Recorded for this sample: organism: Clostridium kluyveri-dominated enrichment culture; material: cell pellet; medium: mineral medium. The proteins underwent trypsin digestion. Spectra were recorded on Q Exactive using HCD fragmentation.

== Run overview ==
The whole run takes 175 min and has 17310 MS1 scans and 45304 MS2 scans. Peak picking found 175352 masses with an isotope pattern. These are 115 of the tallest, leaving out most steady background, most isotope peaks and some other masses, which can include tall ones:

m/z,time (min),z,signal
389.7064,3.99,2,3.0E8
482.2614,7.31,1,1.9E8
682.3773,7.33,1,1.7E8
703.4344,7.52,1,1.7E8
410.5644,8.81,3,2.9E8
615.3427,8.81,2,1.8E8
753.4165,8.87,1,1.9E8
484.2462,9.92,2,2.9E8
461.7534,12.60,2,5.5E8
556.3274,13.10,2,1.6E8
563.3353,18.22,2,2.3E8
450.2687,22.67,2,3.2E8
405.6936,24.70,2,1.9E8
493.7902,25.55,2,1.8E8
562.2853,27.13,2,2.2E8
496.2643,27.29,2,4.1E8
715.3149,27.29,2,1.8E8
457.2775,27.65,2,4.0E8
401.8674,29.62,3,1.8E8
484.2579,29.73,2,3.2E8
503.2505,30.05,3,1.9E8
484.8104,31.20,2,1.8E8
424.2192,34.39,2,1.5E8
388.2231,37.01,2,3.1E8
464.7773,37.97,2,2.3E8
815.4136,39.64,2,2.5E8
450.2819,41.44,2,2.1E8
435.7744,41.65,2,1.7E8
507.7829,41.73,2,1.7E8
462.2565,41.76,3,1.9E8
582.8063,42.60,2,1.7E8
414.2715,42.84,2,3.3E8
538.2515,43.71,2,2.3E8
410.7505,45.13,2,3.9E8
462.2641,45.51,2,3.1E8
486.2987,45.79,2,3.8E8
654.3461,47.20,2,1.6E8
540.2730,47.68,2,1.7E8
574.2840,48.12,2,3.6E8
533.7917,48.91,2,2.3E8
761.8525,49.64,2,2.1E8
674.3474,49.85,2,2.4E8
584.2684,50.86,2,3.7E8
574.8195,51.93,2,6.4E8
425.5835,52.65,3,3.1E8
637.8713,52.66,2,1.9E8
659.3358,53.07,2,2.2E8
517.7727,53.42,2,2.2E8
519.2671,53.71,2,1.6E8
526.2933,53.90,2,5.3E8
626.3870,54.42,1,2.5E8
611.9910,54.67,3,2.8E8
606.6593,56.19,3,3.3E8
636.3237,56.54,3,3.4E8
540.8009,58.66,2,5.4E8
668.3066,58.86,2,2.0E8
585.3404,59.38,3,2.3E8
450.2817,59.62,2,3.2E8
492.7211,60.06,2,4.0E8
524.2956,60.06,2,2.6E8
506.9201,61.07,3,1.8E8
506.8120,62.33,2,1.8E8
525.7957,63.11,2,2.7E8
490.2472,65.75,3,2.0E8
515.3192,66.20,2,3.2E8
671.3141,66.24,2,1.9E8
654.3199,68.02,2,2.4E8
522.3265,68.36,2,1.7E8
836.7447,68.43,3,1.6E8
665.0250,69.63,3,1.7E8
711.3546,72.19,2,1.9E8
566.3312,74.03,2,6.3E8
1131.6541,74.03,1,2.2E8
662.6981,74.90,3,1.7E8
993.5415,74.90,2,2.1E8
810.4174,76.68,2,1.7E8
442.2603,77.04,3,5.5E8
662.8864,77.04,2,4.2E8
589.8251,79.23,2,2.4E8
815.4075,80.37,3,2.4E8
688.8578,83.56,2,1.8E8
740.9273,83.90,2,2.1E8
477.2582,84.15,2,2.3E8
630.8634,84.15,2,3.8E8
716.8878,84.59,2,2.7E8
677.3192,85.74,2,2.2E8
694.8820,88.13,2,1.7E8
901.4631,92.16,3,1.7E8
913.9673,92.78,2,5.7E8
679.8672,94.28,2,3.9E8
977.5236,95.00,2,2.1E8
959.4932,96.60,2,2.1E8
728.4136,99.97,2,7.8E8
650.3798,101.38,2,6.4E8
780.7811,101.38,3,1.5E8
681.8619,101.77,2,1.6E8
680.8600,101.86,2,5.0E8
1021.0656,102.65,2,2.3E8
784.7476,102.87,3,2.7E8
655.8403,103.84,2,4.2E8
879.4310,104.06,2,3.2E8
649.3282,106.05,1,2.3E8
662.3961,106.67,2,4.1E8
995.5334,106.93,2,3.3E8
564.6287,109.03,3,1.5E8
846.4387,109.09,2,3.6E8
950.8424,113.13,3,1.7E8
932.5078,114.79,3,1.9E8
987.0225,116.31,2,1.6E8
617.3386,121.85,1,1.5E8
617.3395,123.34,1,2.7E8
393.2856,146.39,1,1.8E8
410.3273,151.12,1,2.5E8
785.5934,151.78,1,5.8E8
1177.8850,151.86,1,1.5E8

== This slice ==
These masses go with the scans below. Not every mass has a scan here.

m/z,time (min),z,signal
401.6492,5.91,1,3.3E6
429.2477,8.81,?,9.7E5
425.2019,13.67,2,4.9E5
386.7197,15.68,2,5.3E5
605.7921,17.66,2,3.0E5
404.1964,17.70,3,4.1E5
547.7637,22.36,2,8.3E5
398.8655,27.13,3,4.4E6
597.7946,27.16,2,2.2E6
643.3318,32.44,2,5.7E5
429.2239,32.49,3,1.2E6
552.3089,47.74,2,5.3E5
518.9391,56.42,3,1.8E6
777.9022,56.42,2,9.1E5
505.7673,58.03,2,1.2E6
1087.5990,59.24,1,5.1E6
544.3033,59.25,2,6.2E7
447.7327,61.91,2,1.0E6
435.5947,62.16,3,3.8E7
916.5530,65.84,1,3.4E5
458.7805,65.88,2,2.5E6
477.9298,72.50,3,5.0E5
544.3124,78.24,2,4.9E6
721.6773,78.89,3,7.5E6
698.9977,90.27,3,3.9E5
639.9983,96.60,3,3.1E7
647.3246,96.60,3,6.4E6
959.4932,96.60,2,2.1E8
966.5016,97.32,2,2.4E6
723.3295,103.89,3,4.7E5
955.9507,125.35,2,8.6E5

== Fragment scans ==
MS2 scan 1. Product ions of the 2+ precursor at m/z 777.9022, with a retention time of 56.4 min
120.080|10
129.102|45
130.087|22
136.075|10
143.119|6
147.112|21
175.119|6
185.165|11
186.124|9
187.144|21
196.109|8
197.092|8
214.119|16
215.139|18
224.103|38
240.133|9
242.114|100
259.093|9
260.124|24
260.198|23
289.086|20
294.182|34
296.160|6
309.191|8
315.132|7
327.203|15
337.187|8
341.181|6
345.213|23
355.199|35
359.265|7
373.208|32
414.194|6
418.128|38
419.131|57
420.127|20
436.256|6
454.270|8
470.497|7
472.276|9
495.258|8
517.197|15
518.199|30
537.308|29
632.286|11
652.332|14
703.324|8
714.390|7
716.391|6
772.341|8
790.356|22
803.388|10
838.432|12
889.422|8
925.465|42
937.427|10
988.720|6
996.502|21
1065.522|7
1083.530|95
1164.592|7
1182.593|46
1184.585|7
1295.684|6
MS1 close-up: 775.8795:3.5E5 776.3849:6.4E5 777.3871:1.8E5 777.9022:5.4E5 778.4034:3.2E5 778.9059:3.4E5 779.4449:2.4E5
Peptide: GTTLVSASSVDKDFK
Estimated probability: 0.99
Fragment assignments: imm F (120.080), y1-H2O (129.102), y1-NH3 (130.087), y1 (147.112), int(TL-CO) (187.144), int(TL) (215.139), b3-H2O (242.114), b3 (260.124), y2 (294.182), a4 (345.213), b4-H2O (355.199), b4 (373.208), b5-H2O (454.270), b5 (472.276), y4 (537.308), y5 (652.332), y7 (838.432), y8 (925.465), y9 (996.502), y10-H2O (1065.522), y10 (1083.530), y11-H2O (1164.592), y11 (1182.593), y12 (1295.684)

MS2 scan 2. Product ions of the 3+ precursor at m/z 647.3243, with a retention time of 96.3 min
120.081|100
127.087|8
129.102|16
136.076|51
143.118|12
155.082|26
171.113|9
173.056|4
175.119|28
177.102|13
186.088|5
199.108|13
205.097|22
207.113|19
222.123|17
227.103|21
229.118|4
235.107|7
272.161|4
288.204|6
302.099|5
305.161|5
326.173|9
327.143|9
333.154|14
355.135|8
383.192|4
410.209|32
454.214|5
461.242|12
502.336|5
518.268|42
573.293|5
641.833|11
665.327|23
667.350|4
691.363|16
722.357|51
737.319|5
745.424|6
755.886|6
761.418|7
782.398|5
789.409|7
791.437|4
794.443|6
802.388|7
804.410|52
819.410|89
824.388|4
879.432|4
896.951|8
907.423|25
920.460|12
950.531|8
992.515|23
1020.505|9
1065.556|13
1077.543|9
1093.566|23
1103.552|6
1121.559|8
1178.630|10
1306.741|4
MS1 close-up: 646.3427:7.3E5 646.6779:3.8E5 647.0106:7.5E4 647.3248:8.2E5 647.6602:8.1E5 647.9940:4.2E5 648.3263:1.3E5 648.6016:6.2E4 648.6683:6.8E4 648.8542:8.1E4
Peptide: not identified

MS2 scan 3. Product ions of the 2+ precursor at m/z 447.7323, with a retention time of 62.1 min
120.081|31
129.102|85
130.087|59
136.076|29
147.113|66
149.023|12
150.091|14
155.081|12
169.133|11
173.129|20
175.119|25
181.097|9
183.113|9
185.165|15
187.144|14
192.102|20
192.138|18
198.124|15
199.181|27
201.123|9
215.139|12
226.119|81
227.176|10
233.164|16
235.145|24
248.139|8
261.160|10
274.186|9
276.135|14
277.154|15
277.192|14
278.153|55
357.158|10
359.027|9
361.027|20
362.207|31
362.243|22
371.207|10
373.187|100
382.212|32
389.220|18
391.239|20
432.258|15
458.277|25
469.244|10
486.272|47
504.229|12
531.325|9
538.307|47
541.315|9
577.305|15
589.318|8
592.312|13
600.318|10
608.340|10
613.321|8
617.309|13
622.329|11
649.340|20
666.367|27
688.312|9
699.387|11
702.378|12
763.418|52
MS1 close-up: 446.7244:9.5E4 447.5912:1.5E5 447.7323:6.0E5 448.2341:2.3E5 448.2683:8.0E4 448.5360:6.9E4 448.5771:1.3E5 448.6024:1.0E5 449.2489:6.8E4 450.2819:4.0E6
Peptide: MPQFIMK
Estimated probability: 0.99
Fragment assignments: imm F (120.081), y1-H2O (129.102), y1-NH3 (130.087), y1 (147.113), y2 (278.153), b3 (357.158), int(PQF) (373.187), y6 2+ (382.212), int(QFI) (389.220), y3 (391.239), int(PQFI) (486.272), b4 (504.229), y4 (538.307), a5 (589.318), b5 (617.309), y5-NH3 (649.340), y5 (666.367), y6 (763.418)

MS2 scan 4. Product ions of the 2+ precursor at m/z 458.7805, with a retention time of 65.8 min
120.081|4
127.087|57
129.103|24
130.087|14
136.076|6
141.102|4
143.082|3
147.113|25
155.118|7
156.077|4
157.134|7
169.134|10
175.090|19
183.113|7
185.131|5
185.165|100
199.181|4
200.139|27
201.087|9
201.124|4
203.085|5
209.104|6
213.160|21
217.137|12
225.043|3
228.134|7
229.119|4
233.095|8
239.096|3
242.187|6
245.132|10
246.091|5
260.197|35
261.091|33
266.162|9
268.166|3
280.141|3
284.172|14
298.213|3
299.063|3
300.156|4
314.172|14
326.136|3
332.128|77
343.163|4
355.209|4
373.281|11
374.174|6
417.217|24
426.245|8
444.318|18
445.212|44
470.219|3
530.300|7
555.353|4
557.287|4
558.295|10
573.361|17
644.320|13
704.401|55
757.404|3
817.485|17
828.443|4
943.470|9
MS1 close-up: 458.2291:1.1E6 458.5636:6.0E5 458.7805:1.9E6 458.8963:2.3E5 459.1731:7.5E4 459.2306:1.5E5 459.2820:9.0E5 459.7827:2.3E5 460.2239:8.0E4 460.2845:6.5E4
Peptide: VLMEAIIK
Estimated probability: 0.99
Fragment assignments: y1-H2O (129.103), y1-NH3 (130.087), y1 (147.113), a2 (185.165), b2 (213.160), y2-H2O (242.187), y2 (260.197), int(AII) (298.213), int(EAI) (314.172), int(MEA) (332.128), y3 (373.281), int(LME) (374.174), y4 (444.318), int(LMEA) (445.212), y5-H2O (555.353), y5 (573.361), y6 (704.401), y7 (817.485)

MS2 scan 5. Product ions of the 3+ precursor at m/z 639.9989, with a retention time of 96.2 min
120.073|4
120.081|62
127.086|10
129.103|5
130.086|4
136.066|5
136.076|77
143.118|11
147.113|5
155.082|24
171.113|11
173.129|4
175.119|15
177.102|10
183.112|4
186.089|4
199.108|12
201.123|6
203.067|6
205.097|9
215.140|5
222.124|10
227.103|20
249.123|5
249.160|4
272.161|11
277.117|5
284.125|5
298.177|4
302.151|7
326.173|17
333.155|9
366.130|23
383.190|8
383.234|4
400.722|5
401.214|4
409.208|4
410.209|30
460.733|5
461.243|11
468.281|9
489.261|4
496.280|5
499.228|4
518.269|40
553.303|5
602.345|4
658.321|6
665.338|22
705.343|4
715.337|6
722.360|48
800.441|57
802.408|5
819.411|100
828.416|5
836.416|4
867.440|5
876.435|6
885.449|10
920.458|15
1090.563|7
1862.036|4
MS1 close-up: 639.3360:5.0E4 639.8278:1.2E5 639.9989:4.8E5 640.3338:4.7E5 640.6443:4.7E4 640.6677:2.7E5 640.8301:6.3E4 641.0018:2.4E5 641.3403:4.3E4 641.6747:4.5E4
Peptide: FGQPEVGLGITPGFGGTQR
Estimated probability: 0.99
Fragment assignments: imm F (120.081), int(PG-CO) (127.086), int(GL-CO) (143.118), int(PG) (155.082), int(GL) (171.113), y1 (175.119), a2 (177.102), int(GQ) (186.089), int(TP) (199.108), b2 (205.097), int(IT) (215.140), y4-H2O 2+ (222.124), int(PE) (227.103), int(GIT) (272.161), int(PGF) (302.151), int(PEV) (326.173), b3 (333.155), int(PEVG) (383.190), y8 2+ (410.209), y9 2+ (460.733), y4 (461.243), int(PEVGL) (496.280), y5 (518.269), b6 (658.321), y6 (665.338), b7 (715.337), y7 (722.360), y8 (819.411), b8 (828.416), b9-H2O (867.440), b9 (885.449), y9 (920.458), y11 (1090.563)

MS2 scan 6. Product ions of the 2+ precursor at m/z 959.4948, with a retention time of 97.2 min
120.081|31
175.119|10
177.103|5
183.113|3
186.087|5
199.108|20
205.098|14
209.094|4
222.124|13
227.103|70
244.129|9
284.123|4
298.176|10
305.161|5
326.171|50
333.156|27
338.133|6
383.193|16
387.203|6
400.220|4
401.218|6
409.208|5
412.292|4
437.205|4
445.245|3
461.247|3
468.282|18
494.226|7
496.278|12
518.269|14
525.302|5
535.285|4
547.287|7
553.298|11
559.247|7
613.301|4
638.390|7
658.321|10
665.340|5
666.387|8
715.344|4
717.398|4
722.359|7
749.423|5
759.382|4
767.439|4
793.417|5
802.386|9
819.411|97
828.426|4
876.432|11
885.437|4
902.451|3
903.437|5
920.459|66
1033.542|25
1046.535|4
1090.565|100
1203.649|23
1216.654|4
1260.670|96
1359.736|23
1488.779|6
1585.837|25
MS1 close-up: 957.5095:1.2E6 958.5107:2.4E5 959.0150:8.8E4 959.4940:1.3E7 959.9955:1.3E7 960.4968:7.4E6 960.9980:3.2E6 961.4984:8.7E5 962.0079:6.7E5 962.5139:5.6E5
The same neutral mass as scan 5, at another charge. Shared peaks include scan 5's y1, y4, y5, y6, y7, y8, y9 and y11.
Peptide: FGQPEVGLGITPGFGGTQR
Estimated probability: 0.99
Fragment assignments: imm F (120.081), y1 (175.119), a2 (177.103), int(GQ) (186.087), int(TP) (199.108), b2 (205.098), int(PE-H2O) (209.094), int(PE) (227.103), a3 (305.161), int(PEV) (326.171), b3 (333.156), int(PEVG) (383.193), y3-NH3 (387.203), y4 (461.247), int(PEVGL) (496.278), y5 (518.269), int(PEVGLG) (553.298), b5 (559.247), b6 (658.321), y6 (665.340), b7 (715.344), y7 (722.359), y16 2+ (793.417), y8-NH3 (802.386), y8 (819.411), b8 (828.426), y9-H2O (902.451), y9-NH3 (903.437), y9 (920.459), y10 (1033.542), y11 (1090.565), y12 (1203.649), y13 (1260.670), y14 (1359.736), y15 (1488.779), y16 (1585.837)

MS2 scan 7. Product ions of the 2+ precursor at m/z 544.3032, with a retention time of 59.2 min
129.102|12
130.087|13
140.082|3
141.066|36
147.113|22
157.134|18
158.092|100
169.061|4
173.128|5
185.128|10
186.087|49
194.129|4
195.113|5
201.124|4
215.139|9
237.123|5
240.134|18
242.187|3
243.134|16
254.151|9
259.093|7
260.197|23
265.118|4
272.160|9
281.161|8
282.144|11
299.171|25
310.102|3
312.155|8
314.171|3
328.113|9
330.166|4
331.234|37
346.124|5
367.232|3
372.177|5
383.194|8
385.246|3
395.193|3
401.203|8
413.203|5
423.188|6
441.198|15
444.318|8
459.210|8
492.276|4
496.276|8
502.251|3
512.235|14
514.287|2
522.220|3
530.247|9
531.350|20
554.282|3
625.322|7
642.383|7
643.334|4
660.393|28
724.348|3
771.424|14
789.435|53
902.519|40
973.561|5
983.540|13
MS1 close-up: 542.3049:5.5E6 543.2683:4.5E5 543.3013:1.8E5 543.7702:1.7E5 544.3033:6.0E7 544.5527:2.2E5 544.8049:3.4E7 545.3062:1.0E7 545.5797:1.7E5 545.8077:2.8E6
Peptide: NALEESIALK
Estimated probability: 0.99
Fragment assignments: y1-H2O (129.102), y1-NH3 (130.087), y1 (147.113), int(AL-CO) (157.134), a2 (158.092), b2-NH3 (169.061), int(SI-CO) (173.128), int(AL) (185.128), b2 (186.087), int(SI) (201.124), int(LE-CO) (215.139), y2-H2O (242.187), int(LE) (243.134), int(SIA-H2O) (254.151), int(EE) (259.093), y2 (260.197), int(SIA) (272.160), b3-H2O (281.161), b3-NH3 (282.144), b3 (299.171), int(ESI-H2O) (312.155), int(ALE) (314.171), int(EES-H2O) (328.113), int(ESI) (330.166), y3 (331.234), int(EES) (346.124), int(LEE) (372.177), int(SIAL) (385.246), int(ESIA) (401.203), y4 (444.318), int(LEES) (459.210), y5 (531.350), y6-H2O (642.383), y6 (660.393), y7-H2O (771.424), y7 (789.435), y8 (902.519), y9 (973.561)

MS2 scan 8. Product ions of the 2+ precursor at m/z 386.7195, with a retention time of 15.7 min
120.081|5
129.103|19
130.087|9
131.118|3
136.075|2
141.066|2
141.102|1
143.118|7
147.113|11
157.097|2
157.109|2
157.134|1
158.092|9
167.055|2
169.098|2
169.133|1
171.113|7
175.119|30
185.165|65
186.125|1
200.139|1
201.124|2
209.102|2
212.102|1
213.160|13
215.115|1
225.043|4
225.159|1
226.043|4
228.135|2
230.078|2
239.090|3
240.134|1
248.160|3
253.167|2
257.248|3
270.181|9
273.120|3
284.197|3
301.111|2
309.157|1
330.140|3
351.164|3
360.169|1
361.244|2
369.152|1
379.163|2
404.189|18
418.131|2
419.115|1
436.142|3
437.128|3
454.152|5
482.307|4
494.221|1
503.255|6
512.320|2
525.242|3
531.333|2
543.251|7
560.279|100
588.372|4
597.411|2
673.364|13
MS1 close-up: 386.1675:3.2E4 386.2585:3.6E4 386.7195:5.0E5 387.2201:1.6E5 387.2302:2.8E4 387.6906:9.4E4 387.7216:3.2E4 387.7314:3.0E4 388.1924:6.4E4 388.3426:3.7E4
Peptide: VIGVGGDR
Estimated probability: 0.99
Fragment assignments: int(GV-CO) (129.103), int(IG-CO) (143.118), int(GV) (157.097), y1-H2O (157.109), y1-NH3 (158.092), int(IG) (171.113), y1 (175.119), a2 (185.165), b2 (213.160), int(GGD) (230.078), b3 (270.181), y2-NH3 (273.120), y3-NH3 (330.140), y4 (404.189), y5 (503.255), y6-NH3 (543.251), y6 (560.279), y7 (673.364)

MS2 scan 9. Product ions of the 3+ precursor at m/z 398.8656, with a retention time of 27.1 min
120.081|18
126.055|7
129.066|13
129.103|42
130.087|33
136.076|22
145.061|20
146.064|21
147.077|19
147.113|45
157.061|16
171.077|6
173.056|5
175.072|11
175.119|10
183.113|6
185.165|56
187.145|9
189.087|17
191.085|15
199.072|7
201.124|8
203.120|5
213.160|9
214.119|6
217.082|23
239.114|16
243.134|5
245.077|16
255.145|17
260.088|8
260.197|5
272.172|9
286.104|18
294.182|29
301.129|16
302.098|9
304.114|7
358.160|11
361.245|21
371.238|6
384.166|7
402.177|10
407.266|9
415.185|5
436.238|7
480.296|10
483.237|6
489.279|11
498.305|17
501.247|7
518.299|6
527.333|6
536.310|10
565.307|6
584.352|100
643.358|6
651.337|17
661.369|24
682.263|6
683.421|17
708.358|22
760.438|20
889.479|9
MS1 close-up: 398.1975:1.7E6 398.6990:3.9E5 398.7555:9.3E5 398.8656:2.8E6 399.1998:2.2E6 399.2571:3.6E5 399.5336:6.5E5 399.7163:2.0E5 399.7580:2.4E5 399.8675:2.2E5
Peptide: MSSEVYHTLK
Estimated probability: 0.99
Fragment assignments: y1-H2O (129.103), y1-NH3 (130.087), imm Y (136.076), y1 (147.113), a2 (191.085), y2 (260.197), int(SSE-H2O) (286.104), int(SSE) (304.114), y3 (361.245), int(YHT-H2O) (384.166), int(YHT) (402.177), y7-H2O 2+ (436.238), y4-H2O (480.296), y4 (498.305), int(VYHT) (501.247), y5-H2O (643.358), y5 (661.369), y6 (760.438), y7 (889.479)

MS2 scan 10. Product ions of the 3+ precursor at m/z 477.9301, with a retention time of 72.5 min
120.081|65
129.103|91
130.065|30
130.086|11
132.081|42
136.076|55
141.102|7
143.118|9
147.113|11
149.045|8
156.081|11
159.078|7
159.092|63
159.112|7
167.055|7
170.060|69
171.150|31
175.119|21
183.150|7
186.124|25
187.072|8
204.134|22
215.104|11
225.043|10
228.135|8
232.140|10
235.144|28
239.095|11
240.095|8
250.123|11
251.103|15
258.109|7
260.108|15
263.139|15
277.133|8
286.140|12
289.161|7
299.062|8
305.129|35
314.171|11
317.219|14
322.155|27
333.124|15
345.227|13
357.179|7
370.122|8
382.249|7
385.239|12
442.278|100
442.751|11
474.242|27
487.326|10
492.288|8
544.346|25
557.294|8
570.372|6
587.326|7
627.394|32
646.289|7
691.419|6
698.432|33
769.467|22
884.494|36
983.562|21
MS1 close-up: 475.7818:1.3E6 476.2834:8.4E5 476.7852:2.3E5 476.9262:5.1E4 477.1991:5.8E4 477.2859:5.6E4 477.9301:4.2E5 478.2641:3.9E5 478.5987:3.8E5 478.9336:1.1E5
Peptide: WYVVDAAGKPLGR
Estimated probability: 0.99
Fragment assignments: imm Y (136.076), imm W (159.092), y1 (175.119), y2 (232.140), int(DAA) (258.109), int(VDA) (286.140), int(VVD) (314.171), a2 (322.155), y3 (345.227), int(VDAA) (357.179), y8 2+ (385.239), y4 (442.278), y9 2+ (442.751), y10 2+ (492.288), y5 (570.372), y6 (627.394), y7 (698.432), y8 (769.467), y9 (884.494), y10 (983.562)

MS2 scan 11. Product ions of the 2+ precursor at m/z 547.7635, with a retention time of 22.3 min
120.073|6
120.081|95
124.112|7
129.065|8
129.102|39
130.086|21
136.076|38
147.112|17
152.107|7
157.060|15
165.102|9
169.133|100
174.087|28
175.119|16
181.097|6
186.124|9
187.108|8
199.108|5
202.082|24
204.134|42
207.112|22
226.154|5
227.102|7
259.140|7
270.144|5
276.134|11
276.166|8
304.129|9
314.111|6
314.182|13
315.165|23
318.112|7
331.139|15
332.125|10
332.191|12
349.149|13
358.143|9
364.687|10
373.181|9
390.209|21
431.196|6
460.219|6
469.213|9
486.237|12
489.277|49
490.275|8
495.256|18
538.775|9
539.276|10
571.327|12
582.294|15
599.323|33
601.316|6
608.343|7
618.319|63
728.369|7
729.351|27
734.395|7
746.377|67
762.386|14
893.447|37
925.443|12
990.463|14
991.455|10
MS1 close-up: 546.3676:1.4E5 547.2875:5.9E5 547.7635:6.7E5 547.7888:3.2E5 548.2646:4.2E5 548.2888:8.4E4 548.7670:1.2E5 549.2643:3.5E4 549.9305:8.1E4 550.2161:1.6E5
Peptide: NSFQEVNTR
Estimated probability: 0.99
Fragment assignments: imm F (120.081), a2 (174.087), y1 (175.119), b2 (202.082), y2-NH3 (259.140), int(FQ) (276.134), y2 (276.166), int(VNT) (315.165), b3-H2O (331.139), b3-NH3 (332.125), b3 (349.149), y6-H2O 2+ (364.687), y3-NH3 (373.181), y3 (390.209), y4 (489.277), y5 (618.319), y6-H2O (728.369), y6-NH3 (729.351), y6 (746.377), y7 (893.447)

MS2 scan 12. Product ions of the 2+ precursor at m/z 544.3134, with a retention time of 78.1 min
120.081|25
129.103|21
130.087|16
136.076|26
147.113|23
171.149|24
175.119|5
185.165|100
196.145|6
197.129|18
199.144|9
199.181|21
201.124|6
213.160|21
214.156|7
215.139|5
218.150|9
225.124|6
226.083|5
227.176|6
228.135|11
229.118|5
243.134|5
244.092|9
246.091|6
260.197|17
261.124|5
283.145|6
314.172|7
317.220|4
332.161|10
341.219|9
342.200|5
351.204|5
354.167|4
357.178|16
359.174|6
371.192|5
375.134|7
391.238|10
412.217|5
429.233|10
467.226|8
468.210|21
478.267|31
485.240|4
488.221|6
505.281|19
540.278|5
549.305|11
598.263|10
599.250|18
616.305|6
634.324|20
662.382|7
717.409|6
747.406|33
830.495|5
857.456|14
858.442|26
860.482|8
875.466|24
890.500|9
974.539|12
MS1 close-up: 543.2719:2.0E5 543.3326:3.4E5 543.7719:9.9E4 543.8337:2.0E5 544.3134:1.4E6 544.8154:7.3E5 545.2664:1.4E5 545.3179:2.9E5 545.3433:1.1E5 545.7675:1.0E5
Peptide: IVQLENMLK
Estimated probability: 0.99
Fragment assignments: y1-H2O (129.103), y1-NH3 (130.087), y1 (147.113), a2 (185.165), b2 (213.160), int(LE-CO) (215.139), int(LE-H2O) (225.124), int(EN-H2O) (226.083), int(VQ) (228.135), int(LE) (243.134), int(EN) (244.092), int(NM) (246.091), y2 (260.197), b3 (341.219), int(LEN) (357.178), int(NML) (359.174), int(QLE) (371.192), int(ENM) (375.134), y3 (391.238), y7-H2O 2+ (429.233), int(LENM) (488.221), y4 (505.281), y5 (634.324), y6 (747.406), y7-H2O (857.456), y7-NH3 (858.442), y7 (875.466), y8 (974.539)

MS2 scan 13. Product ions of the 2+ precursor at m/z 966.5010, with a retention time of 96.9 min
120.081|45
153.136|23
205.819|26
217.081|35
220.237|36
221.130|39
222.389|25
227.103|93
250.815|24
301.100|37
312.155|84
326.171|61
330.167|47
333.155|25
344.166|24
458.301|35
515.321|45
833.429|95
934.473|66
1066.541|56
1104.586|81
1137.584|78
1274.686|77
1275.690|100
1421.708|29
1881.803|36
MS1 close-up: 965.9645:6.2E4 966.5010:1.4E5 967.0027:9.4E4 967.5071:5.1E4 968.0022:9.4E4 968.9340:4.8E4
Peptide: FGQPEVGLGITPGFGGTQR(+14.02)
Estimated probability: 0.35
Fragment assignments: imm F (120.081), int(PEV) (326.171), b3 (333.155), y8 (833.429), y9 (934.473), y11 (1104.586), y13 (1274.686), y13 13C (1275.690)

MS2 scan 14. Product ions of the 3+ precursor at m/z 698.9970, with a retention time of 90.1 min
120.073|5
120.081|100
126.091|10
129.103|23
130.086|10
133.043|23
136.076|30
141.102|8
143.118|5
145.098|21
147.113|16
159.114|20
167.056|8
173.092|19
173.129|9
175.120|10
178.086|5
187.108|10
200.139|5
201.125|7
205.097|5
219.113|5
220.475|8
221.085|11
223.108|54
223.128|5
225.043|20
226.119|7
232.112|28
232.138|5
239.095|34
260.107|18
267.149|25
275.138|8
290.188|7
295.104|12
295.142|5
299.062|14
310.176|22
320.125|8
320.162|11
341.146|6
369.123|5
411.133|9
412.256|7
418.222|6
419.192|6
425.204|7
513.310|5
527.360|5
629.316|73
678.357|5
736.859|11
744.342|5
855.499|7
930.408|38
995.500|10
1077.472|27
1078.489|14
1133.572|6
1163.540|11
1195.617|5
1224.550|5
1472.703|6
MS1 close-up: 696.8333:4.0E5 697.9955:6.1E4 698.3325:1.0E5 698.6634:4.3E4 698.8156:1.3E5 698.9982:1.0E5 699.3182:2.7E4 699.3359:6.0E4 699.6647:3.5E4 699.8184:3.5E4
Peptide: SYC(+57.02)VIPQDHGLSEALDYK
Estimated probability: 0.90
Fragment assignments: y1-H2O (129.103), y1-NH3 (130.086), imm C(cam) (133.043), imm Y (136.076), y1 (147.113), a2 (223.108), y2 (310.176), b3 (411.133), y3 (425.204), y13 2+ (736.859), y9 (995.500), y13 (1472.703)

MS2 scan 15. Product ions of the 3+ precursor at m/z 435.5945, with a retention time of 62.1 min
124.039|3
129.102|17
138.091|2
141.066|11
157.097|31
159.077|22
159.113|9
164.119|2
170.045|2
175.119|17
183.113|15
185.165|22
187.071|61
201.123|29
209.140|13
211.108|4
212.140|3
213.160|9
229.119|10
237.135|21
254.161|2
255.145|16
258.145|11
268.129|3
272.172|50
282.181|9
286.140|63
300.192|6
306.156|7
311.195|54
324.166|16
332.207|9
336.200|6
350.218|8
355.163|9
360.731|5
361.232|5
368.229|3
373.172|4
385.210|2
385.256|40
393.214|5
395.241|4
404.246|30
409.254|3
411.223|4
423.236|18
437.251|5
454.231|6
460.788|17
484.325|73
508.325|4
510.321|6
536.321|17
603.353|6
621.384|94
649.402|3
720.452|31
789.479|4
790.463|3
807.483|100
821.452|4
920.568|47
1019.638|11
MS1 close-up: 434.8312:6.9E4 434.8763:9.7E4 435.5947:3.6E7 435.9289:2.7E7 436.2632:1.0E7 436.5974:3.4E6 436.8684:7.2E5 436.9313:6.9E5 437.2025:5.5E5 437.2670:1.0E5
Peptide: VGEVISVHVIPR
Estimated probability: 0.99
Fragment assignments: a2 (129.102), b2 (157.097), int(GE-CO) (159.077), y1 (175.119), int(IS-H2O) (183.113), int(VI-CO) (185.165), int(GE) (187.071), int(IS) (201.123), int(VH-CO) (209.140), int(EV-H2O) (211.108), int(VI) (213.160), int(EV) (229.119), int(VH) (237.135), y2-H2O (254.161), y2-NH3 (255.145), a3 (258.145), b3-H2O (268.129), y2 (272.172), int(VIS-H2O) (282.181), b3 (286.140), int(VIS) (300.192), int(SVH-H2O) (306.156), y5 2+ (311.195), int(SVH) (324.166), int(HVI) (350.218), y6 2+ (360.731), y3-NH3 (368.229), b4 (385.210), y3 (385.256), y7-H2O 2+ (395.241), y7 2+ (404.246), int(SVHV) (423.236), int(ISVH) (437.251), y8 2+ (460.788), y4 (484.325), y9 2+ (510.321), y11 2+ (603.353), y5 (621.384), y6 (720.452), y7-H2O (789.479), y7-NH3 (790.463), y7 (807.483), b8 (821.452), y8 (920.568), y9 (1019.638)

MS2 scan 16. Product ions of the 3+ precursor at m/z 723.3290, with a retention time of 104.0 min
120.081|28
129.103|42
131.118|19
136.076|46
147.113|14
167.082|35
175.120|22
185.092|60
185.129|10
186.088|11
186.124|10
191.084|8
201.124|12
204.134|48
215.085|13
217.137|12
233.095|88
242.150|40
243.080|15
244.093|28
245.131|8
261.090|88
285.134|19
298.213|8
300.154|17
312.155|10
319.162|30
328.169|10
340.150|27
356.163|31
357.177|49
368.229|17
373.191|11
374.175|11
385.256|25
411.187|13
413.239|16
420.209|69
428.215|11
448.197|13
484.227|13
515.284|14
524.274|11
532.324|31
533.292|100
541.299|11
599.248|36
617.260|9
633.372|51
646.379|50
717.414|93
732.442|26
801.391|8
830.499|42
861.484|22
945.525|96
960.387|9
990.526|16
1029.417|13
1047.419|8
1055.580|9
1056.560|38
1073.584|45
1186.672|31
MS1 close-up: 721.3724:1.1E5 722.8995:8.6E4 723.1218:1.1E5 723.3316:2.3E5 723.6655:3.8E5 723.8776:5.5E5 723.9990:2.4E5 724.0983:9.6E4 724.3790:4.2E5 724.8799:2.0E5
Peptide: FHYYEGYSMEEVTFPIR
Estimated probability: 0.99
Fragment assignments: imm F (120.081), imm Y (136.076), y1 (175.120), b2 (285.134), y3-NH3 (368.229), y3 (385.256), b3 (448.197), y4 (532.324), y5 (633.372), y6 (732.442), y7 (861.484), b7 (960.387), y8 (990.526), b8-H2O (1029.417), b8 (1047.419)
Probably co-isolated: EMLQDIAILTDGK (2+, m/z 723.88): y1 (147.113), y2 (204.134), b2 (261.090), y3 (319.162), b3 (374.175), y4 (420.209), y5 (533.292), b5 (617.260), y6 (646.379), y7 (717.414), y8 (830.499), y9 (945.525), y10 (1073.584), y11 (1186.672)

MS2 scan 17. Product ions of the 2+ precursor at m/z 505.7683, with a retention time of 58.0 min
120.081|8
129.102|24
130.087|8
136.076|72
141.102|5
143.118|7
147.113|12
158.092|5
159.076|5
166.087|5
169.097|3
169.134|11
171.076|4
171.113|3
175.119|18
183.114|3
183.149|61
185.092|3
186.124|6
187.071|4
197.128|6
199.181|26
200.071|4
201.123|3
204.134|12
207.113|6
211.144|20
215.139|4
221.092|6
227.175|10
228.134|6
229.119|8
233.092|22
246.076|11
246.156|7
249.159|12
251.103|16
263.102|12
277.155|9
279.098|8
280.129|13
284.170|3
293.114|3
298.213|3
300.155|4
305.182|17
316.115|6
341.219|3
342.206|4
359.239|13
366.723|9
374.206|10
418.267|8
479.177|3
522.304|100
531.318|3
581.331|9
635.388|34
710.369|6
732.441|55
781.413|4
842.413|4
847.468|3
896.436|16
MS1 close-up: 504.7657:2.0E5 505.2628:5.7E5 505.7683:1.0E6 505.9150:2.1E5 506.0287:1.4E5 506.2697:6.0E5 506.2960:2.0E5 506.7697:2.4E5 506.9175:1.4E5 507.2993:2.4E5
Peptide: YDPIYIAR
Estimated probability: 0.99
Fragment assignments: imm Y (136.076), y1-NH3 (158.092), y1 (175.119), int(PI-CO) (183.149), int(PI) (211.144), y2 (246.156), int(IY-CO) (249.159), a2 (251.103), int(IY) (277.155), b2 (279.098), y3 (359.239), y6 2+ (366.723), int(PIY) (374.206), y4 (522.304), y5 (635.388), y6 (732.441), y7 (847.468)

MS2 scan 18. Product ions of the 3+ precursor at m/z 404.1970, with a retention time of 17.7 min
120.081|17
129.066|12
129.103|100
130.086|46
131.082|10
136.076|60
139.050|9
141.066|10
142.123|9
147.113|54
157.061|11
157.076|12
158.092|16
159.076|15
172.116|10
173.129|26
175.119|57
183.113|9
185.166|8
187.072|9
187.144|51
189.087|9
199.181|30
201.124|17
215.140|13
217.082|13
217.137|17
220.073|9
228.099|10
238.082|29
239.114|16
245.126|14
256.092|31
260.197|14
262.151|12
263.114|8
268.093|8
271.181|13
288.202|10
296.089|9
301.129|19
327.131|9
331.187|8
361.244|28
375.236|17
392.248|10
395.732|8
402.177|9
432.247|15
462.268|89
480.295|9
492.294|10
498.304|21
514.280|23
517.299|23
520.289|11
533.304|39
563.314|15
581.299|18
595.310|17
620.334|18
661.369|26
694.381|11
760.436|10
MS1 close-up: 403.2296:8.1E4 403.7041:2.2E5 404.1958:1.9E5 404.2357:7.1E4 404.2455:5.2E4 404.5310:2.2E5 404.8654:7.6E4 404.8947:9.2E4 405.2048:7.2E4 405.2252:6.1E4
Against scan 9, the neutral mass is about 15.99 Da heavier. Shared peaks include scan 9's y1, y2, y3, y4, y5 and y6.
Peptide: M(+15.99)SSEVYHTLK
Estimated probability: 0.99
Fragment assignments: y1-H2O (129.103), y1-NH3 (130.086), imm Y (136.076), y1 (147.113), y2 (260.197), y5 2+ (331.187), y3 (361.244), int(YHT) (402.177), y4-H2O (480.295), y4 (498.304), y5 (661.369), y6 (760.436)

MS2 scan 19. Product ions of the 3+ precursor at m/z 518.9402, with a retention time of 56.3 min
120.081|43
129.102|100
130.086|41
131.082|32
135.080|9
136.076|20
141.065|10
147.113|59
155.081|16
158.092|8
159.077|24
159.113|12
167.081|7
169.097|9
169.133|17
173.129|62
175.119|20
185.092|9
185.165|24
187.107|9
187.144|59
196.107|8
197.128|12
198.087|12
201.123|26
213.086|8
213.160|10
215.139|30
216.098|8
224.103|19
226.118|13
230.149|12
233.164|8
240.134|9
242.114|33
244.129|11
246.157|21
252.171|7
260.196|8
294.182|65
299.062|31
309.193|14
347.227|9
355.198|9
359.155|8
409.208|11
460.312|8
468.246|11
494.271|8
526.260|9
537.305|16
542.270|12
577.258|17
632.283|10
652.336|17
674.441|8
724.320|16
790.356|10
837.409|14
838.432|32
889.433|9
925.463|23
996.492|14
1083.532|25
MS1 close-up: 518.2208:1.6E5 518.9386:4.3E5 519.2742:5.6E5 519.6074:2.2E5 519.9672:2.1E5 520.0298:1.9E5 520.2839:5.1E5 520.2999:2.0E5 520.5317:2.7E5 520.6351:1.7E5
The same neutral mass as scan 1, in a different charge state and at about the same time. Recurring here: scan 1's y1, y2, y4, y5, y7, y8, y9 and y10.
Peptide: GTTLVSASSVDKDFK
Estimated probability: 0.99
Fragment assignments: imm F (120.081), y1-H2O (129.102), y1-NH3 (130.086), a2 (131.082), b2-H2O (141.065), y1 (147.113), b2 (159.077), b3-H2O (242.114), y2 (294.182), b4-H2O (355.198), int(DKD) (359.155), y3 (409.208), y4 (537.305), y10 2+ (542.270), y5 (652.336), y7 (838.432), y8 (925.463), y9 (996.492), y10 (1083.532)

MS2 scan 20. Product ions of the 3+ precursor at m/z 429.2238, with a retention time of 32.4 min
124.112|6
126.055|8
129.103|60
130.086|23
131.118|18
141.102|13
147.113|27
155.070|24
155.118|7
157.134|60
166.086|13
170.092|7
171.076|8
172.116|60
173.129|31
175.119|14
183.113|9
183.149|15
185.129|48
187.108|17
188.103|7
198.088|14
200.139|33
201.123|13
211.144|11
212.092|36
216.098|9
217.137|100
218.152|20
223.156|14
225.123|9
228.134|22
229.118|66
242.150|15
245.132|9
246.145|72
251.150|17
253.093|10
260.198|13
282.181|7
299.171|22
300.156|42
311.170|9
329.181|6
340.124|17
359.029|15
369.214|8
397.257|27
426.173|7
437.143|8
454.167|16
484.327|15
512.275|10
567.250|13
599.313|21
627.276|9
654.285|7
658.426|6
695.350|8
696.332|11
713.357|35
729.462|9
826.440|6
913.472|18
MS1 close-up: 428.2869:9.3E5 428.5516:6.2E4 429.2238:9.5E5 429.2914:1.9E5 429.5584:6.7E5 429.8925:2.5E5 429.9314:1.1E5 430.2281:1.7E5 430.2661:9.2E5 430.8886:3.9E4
Peptide: MLQSINSDHIK
Estimated probability: 0.99
Fragment assignments: y1-H2O (129.103), y1-NH3 (130.086), y1 (147.113), a2 (217.137), b2 (245.132), y2 (260.198), int(LQS-H2O) (311.170), int(LQS) (329.181), int(SDH) (340.124), y3 (397.257), int(NSDH) (454.167), y5 (599.313), y6-H2O (695.350), y6-NH3 (696.332), y6 (713.357), y7 (826.440), y8 (913.472)

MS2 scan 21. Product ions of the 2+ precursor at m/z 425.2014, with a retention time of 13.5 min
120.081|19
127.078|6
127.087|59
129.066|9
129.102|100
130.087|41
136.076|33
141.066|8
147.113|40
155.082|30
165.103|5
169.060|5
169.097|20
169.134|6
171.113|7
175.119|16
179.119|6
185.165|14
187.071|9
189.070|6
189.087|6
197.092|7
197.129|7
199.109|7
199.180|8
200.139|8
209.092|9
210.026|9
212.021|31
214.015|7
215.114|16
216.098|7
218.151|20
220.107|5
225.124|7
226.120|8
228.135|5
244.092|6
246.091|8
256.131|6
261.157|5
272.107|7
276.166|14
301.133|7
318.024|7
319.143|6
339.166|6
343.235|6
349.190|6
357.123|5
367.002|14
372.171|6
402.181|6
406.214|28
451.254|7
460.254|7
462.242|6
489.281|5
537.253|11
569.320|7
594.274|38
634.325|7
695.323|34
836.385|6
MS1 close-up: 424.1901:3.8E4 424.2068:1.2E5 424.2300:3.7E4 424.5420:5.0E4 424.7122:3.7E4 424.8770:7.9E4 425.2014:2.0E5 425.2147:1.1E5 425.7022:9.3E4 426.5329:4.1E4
Peptide: GPTGMGMAK
Estimated probability: 0.99
Fragment assignments: a2 (127.087), y1-H2O (129.102), y1-NH3 (130.087), y1 (147.113), b2 (155.082), y2-H2O (200.139), y2 (218.151), a3 (228.135), int(GMG) (246.091), b3 (256.131), y3 (349.190), y4 (406.214), y5 (537.253), y6 (594.274), y7 (695.323)

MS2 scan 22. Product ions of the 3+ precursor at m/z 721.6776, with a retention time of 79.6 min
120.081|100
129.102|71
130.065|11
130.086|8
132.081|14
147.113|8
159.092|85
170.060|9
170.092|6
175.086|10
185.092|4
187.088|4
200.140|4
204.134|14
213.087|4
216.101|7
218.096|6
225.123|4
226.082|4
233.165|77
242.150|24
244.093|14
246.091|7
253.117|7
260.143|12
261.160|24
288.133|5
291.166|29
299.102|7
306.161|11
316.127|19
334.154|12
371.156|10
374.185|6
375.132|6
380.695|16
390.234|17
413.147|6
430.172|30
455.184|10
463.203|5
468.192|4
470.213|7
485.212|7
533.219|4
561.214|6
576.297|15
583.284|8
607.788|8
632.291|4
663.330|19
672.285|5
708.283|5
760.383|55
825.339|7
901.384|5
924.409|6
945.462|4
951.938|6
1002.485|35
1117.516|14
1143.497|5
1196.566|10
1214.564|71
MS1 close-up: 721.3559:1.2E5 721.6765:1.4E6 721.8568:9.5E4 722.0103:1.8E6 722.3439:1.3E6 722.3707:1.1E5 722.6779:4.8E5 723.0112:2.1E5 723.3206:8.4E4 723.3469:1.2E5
Peptide: no reliable match

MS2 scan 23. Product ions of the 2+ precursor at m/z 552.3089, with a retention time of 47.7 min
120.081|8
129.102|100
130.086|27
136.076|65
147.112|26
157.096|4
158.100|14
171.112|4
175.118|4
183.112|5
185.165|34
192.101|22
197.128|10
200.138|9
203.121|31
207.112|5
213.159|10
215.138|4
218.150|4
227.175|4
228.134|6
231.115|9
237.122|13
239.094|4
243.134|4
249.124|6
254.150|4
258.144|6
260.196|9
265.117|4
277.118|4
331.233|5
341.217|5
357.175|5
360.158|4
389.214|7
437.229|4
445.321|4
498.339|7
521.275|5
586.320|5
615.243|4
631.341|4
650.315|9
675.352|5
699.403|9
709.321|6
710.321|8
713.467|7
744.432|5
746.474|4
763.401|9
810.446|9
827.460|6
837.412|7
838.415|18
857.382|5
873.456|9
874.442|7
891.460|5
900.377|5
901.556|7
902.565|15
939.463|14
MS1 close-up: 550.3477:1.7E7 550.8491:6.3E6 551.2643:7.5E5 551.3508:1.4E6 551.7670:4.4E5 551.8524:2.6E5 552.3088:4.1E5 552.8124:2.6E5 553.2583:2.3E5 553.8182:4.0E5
Relative to scan 12, the neutral mass is about 15.99 Da heavier. Recurring here: scan 12's b2, b3, y1 and y2. Shifted by that mass: that scan's y4 to 521.275, y5 to 650.315, y6 to 763.401, y7 to 891.460.
Peptide: IVQLENM(+15.99)LK
Estimated probability: 0.99
Fragment assignments: y1-H2O (129.102), y1-NH3 (130.086), y1 (147.112), a2 (185.165), b2 (213.159), y2 (260.196), b3 (341.217), int(LEN) (357.175), y7-H2O 2+ (437.229), y4 (521.275), y5-CH4SO (586.320), y5 (650.315), y6-CH4SO (699.403), y6 (763.401), y7-CH4SO (827.460), y7-H2O (873.456), y7 (891.460)

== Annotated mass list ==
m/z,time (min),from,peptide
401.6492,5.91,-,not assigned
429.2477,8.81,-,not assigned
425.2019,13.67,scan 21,GPTGMGMAK
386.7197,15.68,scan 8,VIGVGGDR
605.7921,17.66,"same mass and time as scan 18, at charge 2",M(+15.99)SSEVYHTLK
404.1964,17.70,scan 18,M(+15.99)SSEVYHTLK
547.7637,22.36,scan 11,NSFQEVNTR
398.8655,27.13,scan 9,MSSEVYHTLK
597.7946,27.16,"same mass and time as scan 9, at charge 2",MSSEVYHTLK
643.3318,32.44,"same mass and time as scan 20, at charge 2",MLQSINSDHIK
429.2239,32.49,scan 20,MLQSINSDHIK
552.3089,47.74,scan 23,IVQLENM(+15.99)LK
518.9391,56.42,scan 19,GTTLVSASSVDKDFK
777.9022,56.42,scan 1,GTTLVSASSVDKDFK
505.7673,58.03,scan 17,YDPIYIAR
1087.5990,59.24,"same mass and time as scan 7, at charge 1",NALEESIALK
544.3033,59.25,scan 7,NALEESIALK
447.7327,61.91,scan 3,MPQFIMK
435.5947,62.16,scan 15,VGEVISVHVIPR
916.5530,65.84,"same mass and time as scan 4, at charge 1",VLMEAIIK
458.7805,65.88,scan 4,VLMEAIIK
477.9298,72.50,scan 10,WYVVDAAGKPLGR
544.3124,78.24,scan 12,IVQLENMLK
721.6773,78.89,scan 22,not assigned
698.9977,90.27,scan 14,SYC(+57.02)VIPQDHGLSEALDYK
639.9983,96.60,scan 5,FGQPEVGLGITPGFGGTQR
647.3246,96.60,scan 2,not assigned
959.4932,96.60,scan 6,FGQPEVGLGITPGFGGTQR
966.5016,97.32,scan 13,FGQPEVGLGITPGFGGTQR(+14.02) (only a guess)
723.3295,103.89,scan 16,FHYYEGYSMEEVTFPIR
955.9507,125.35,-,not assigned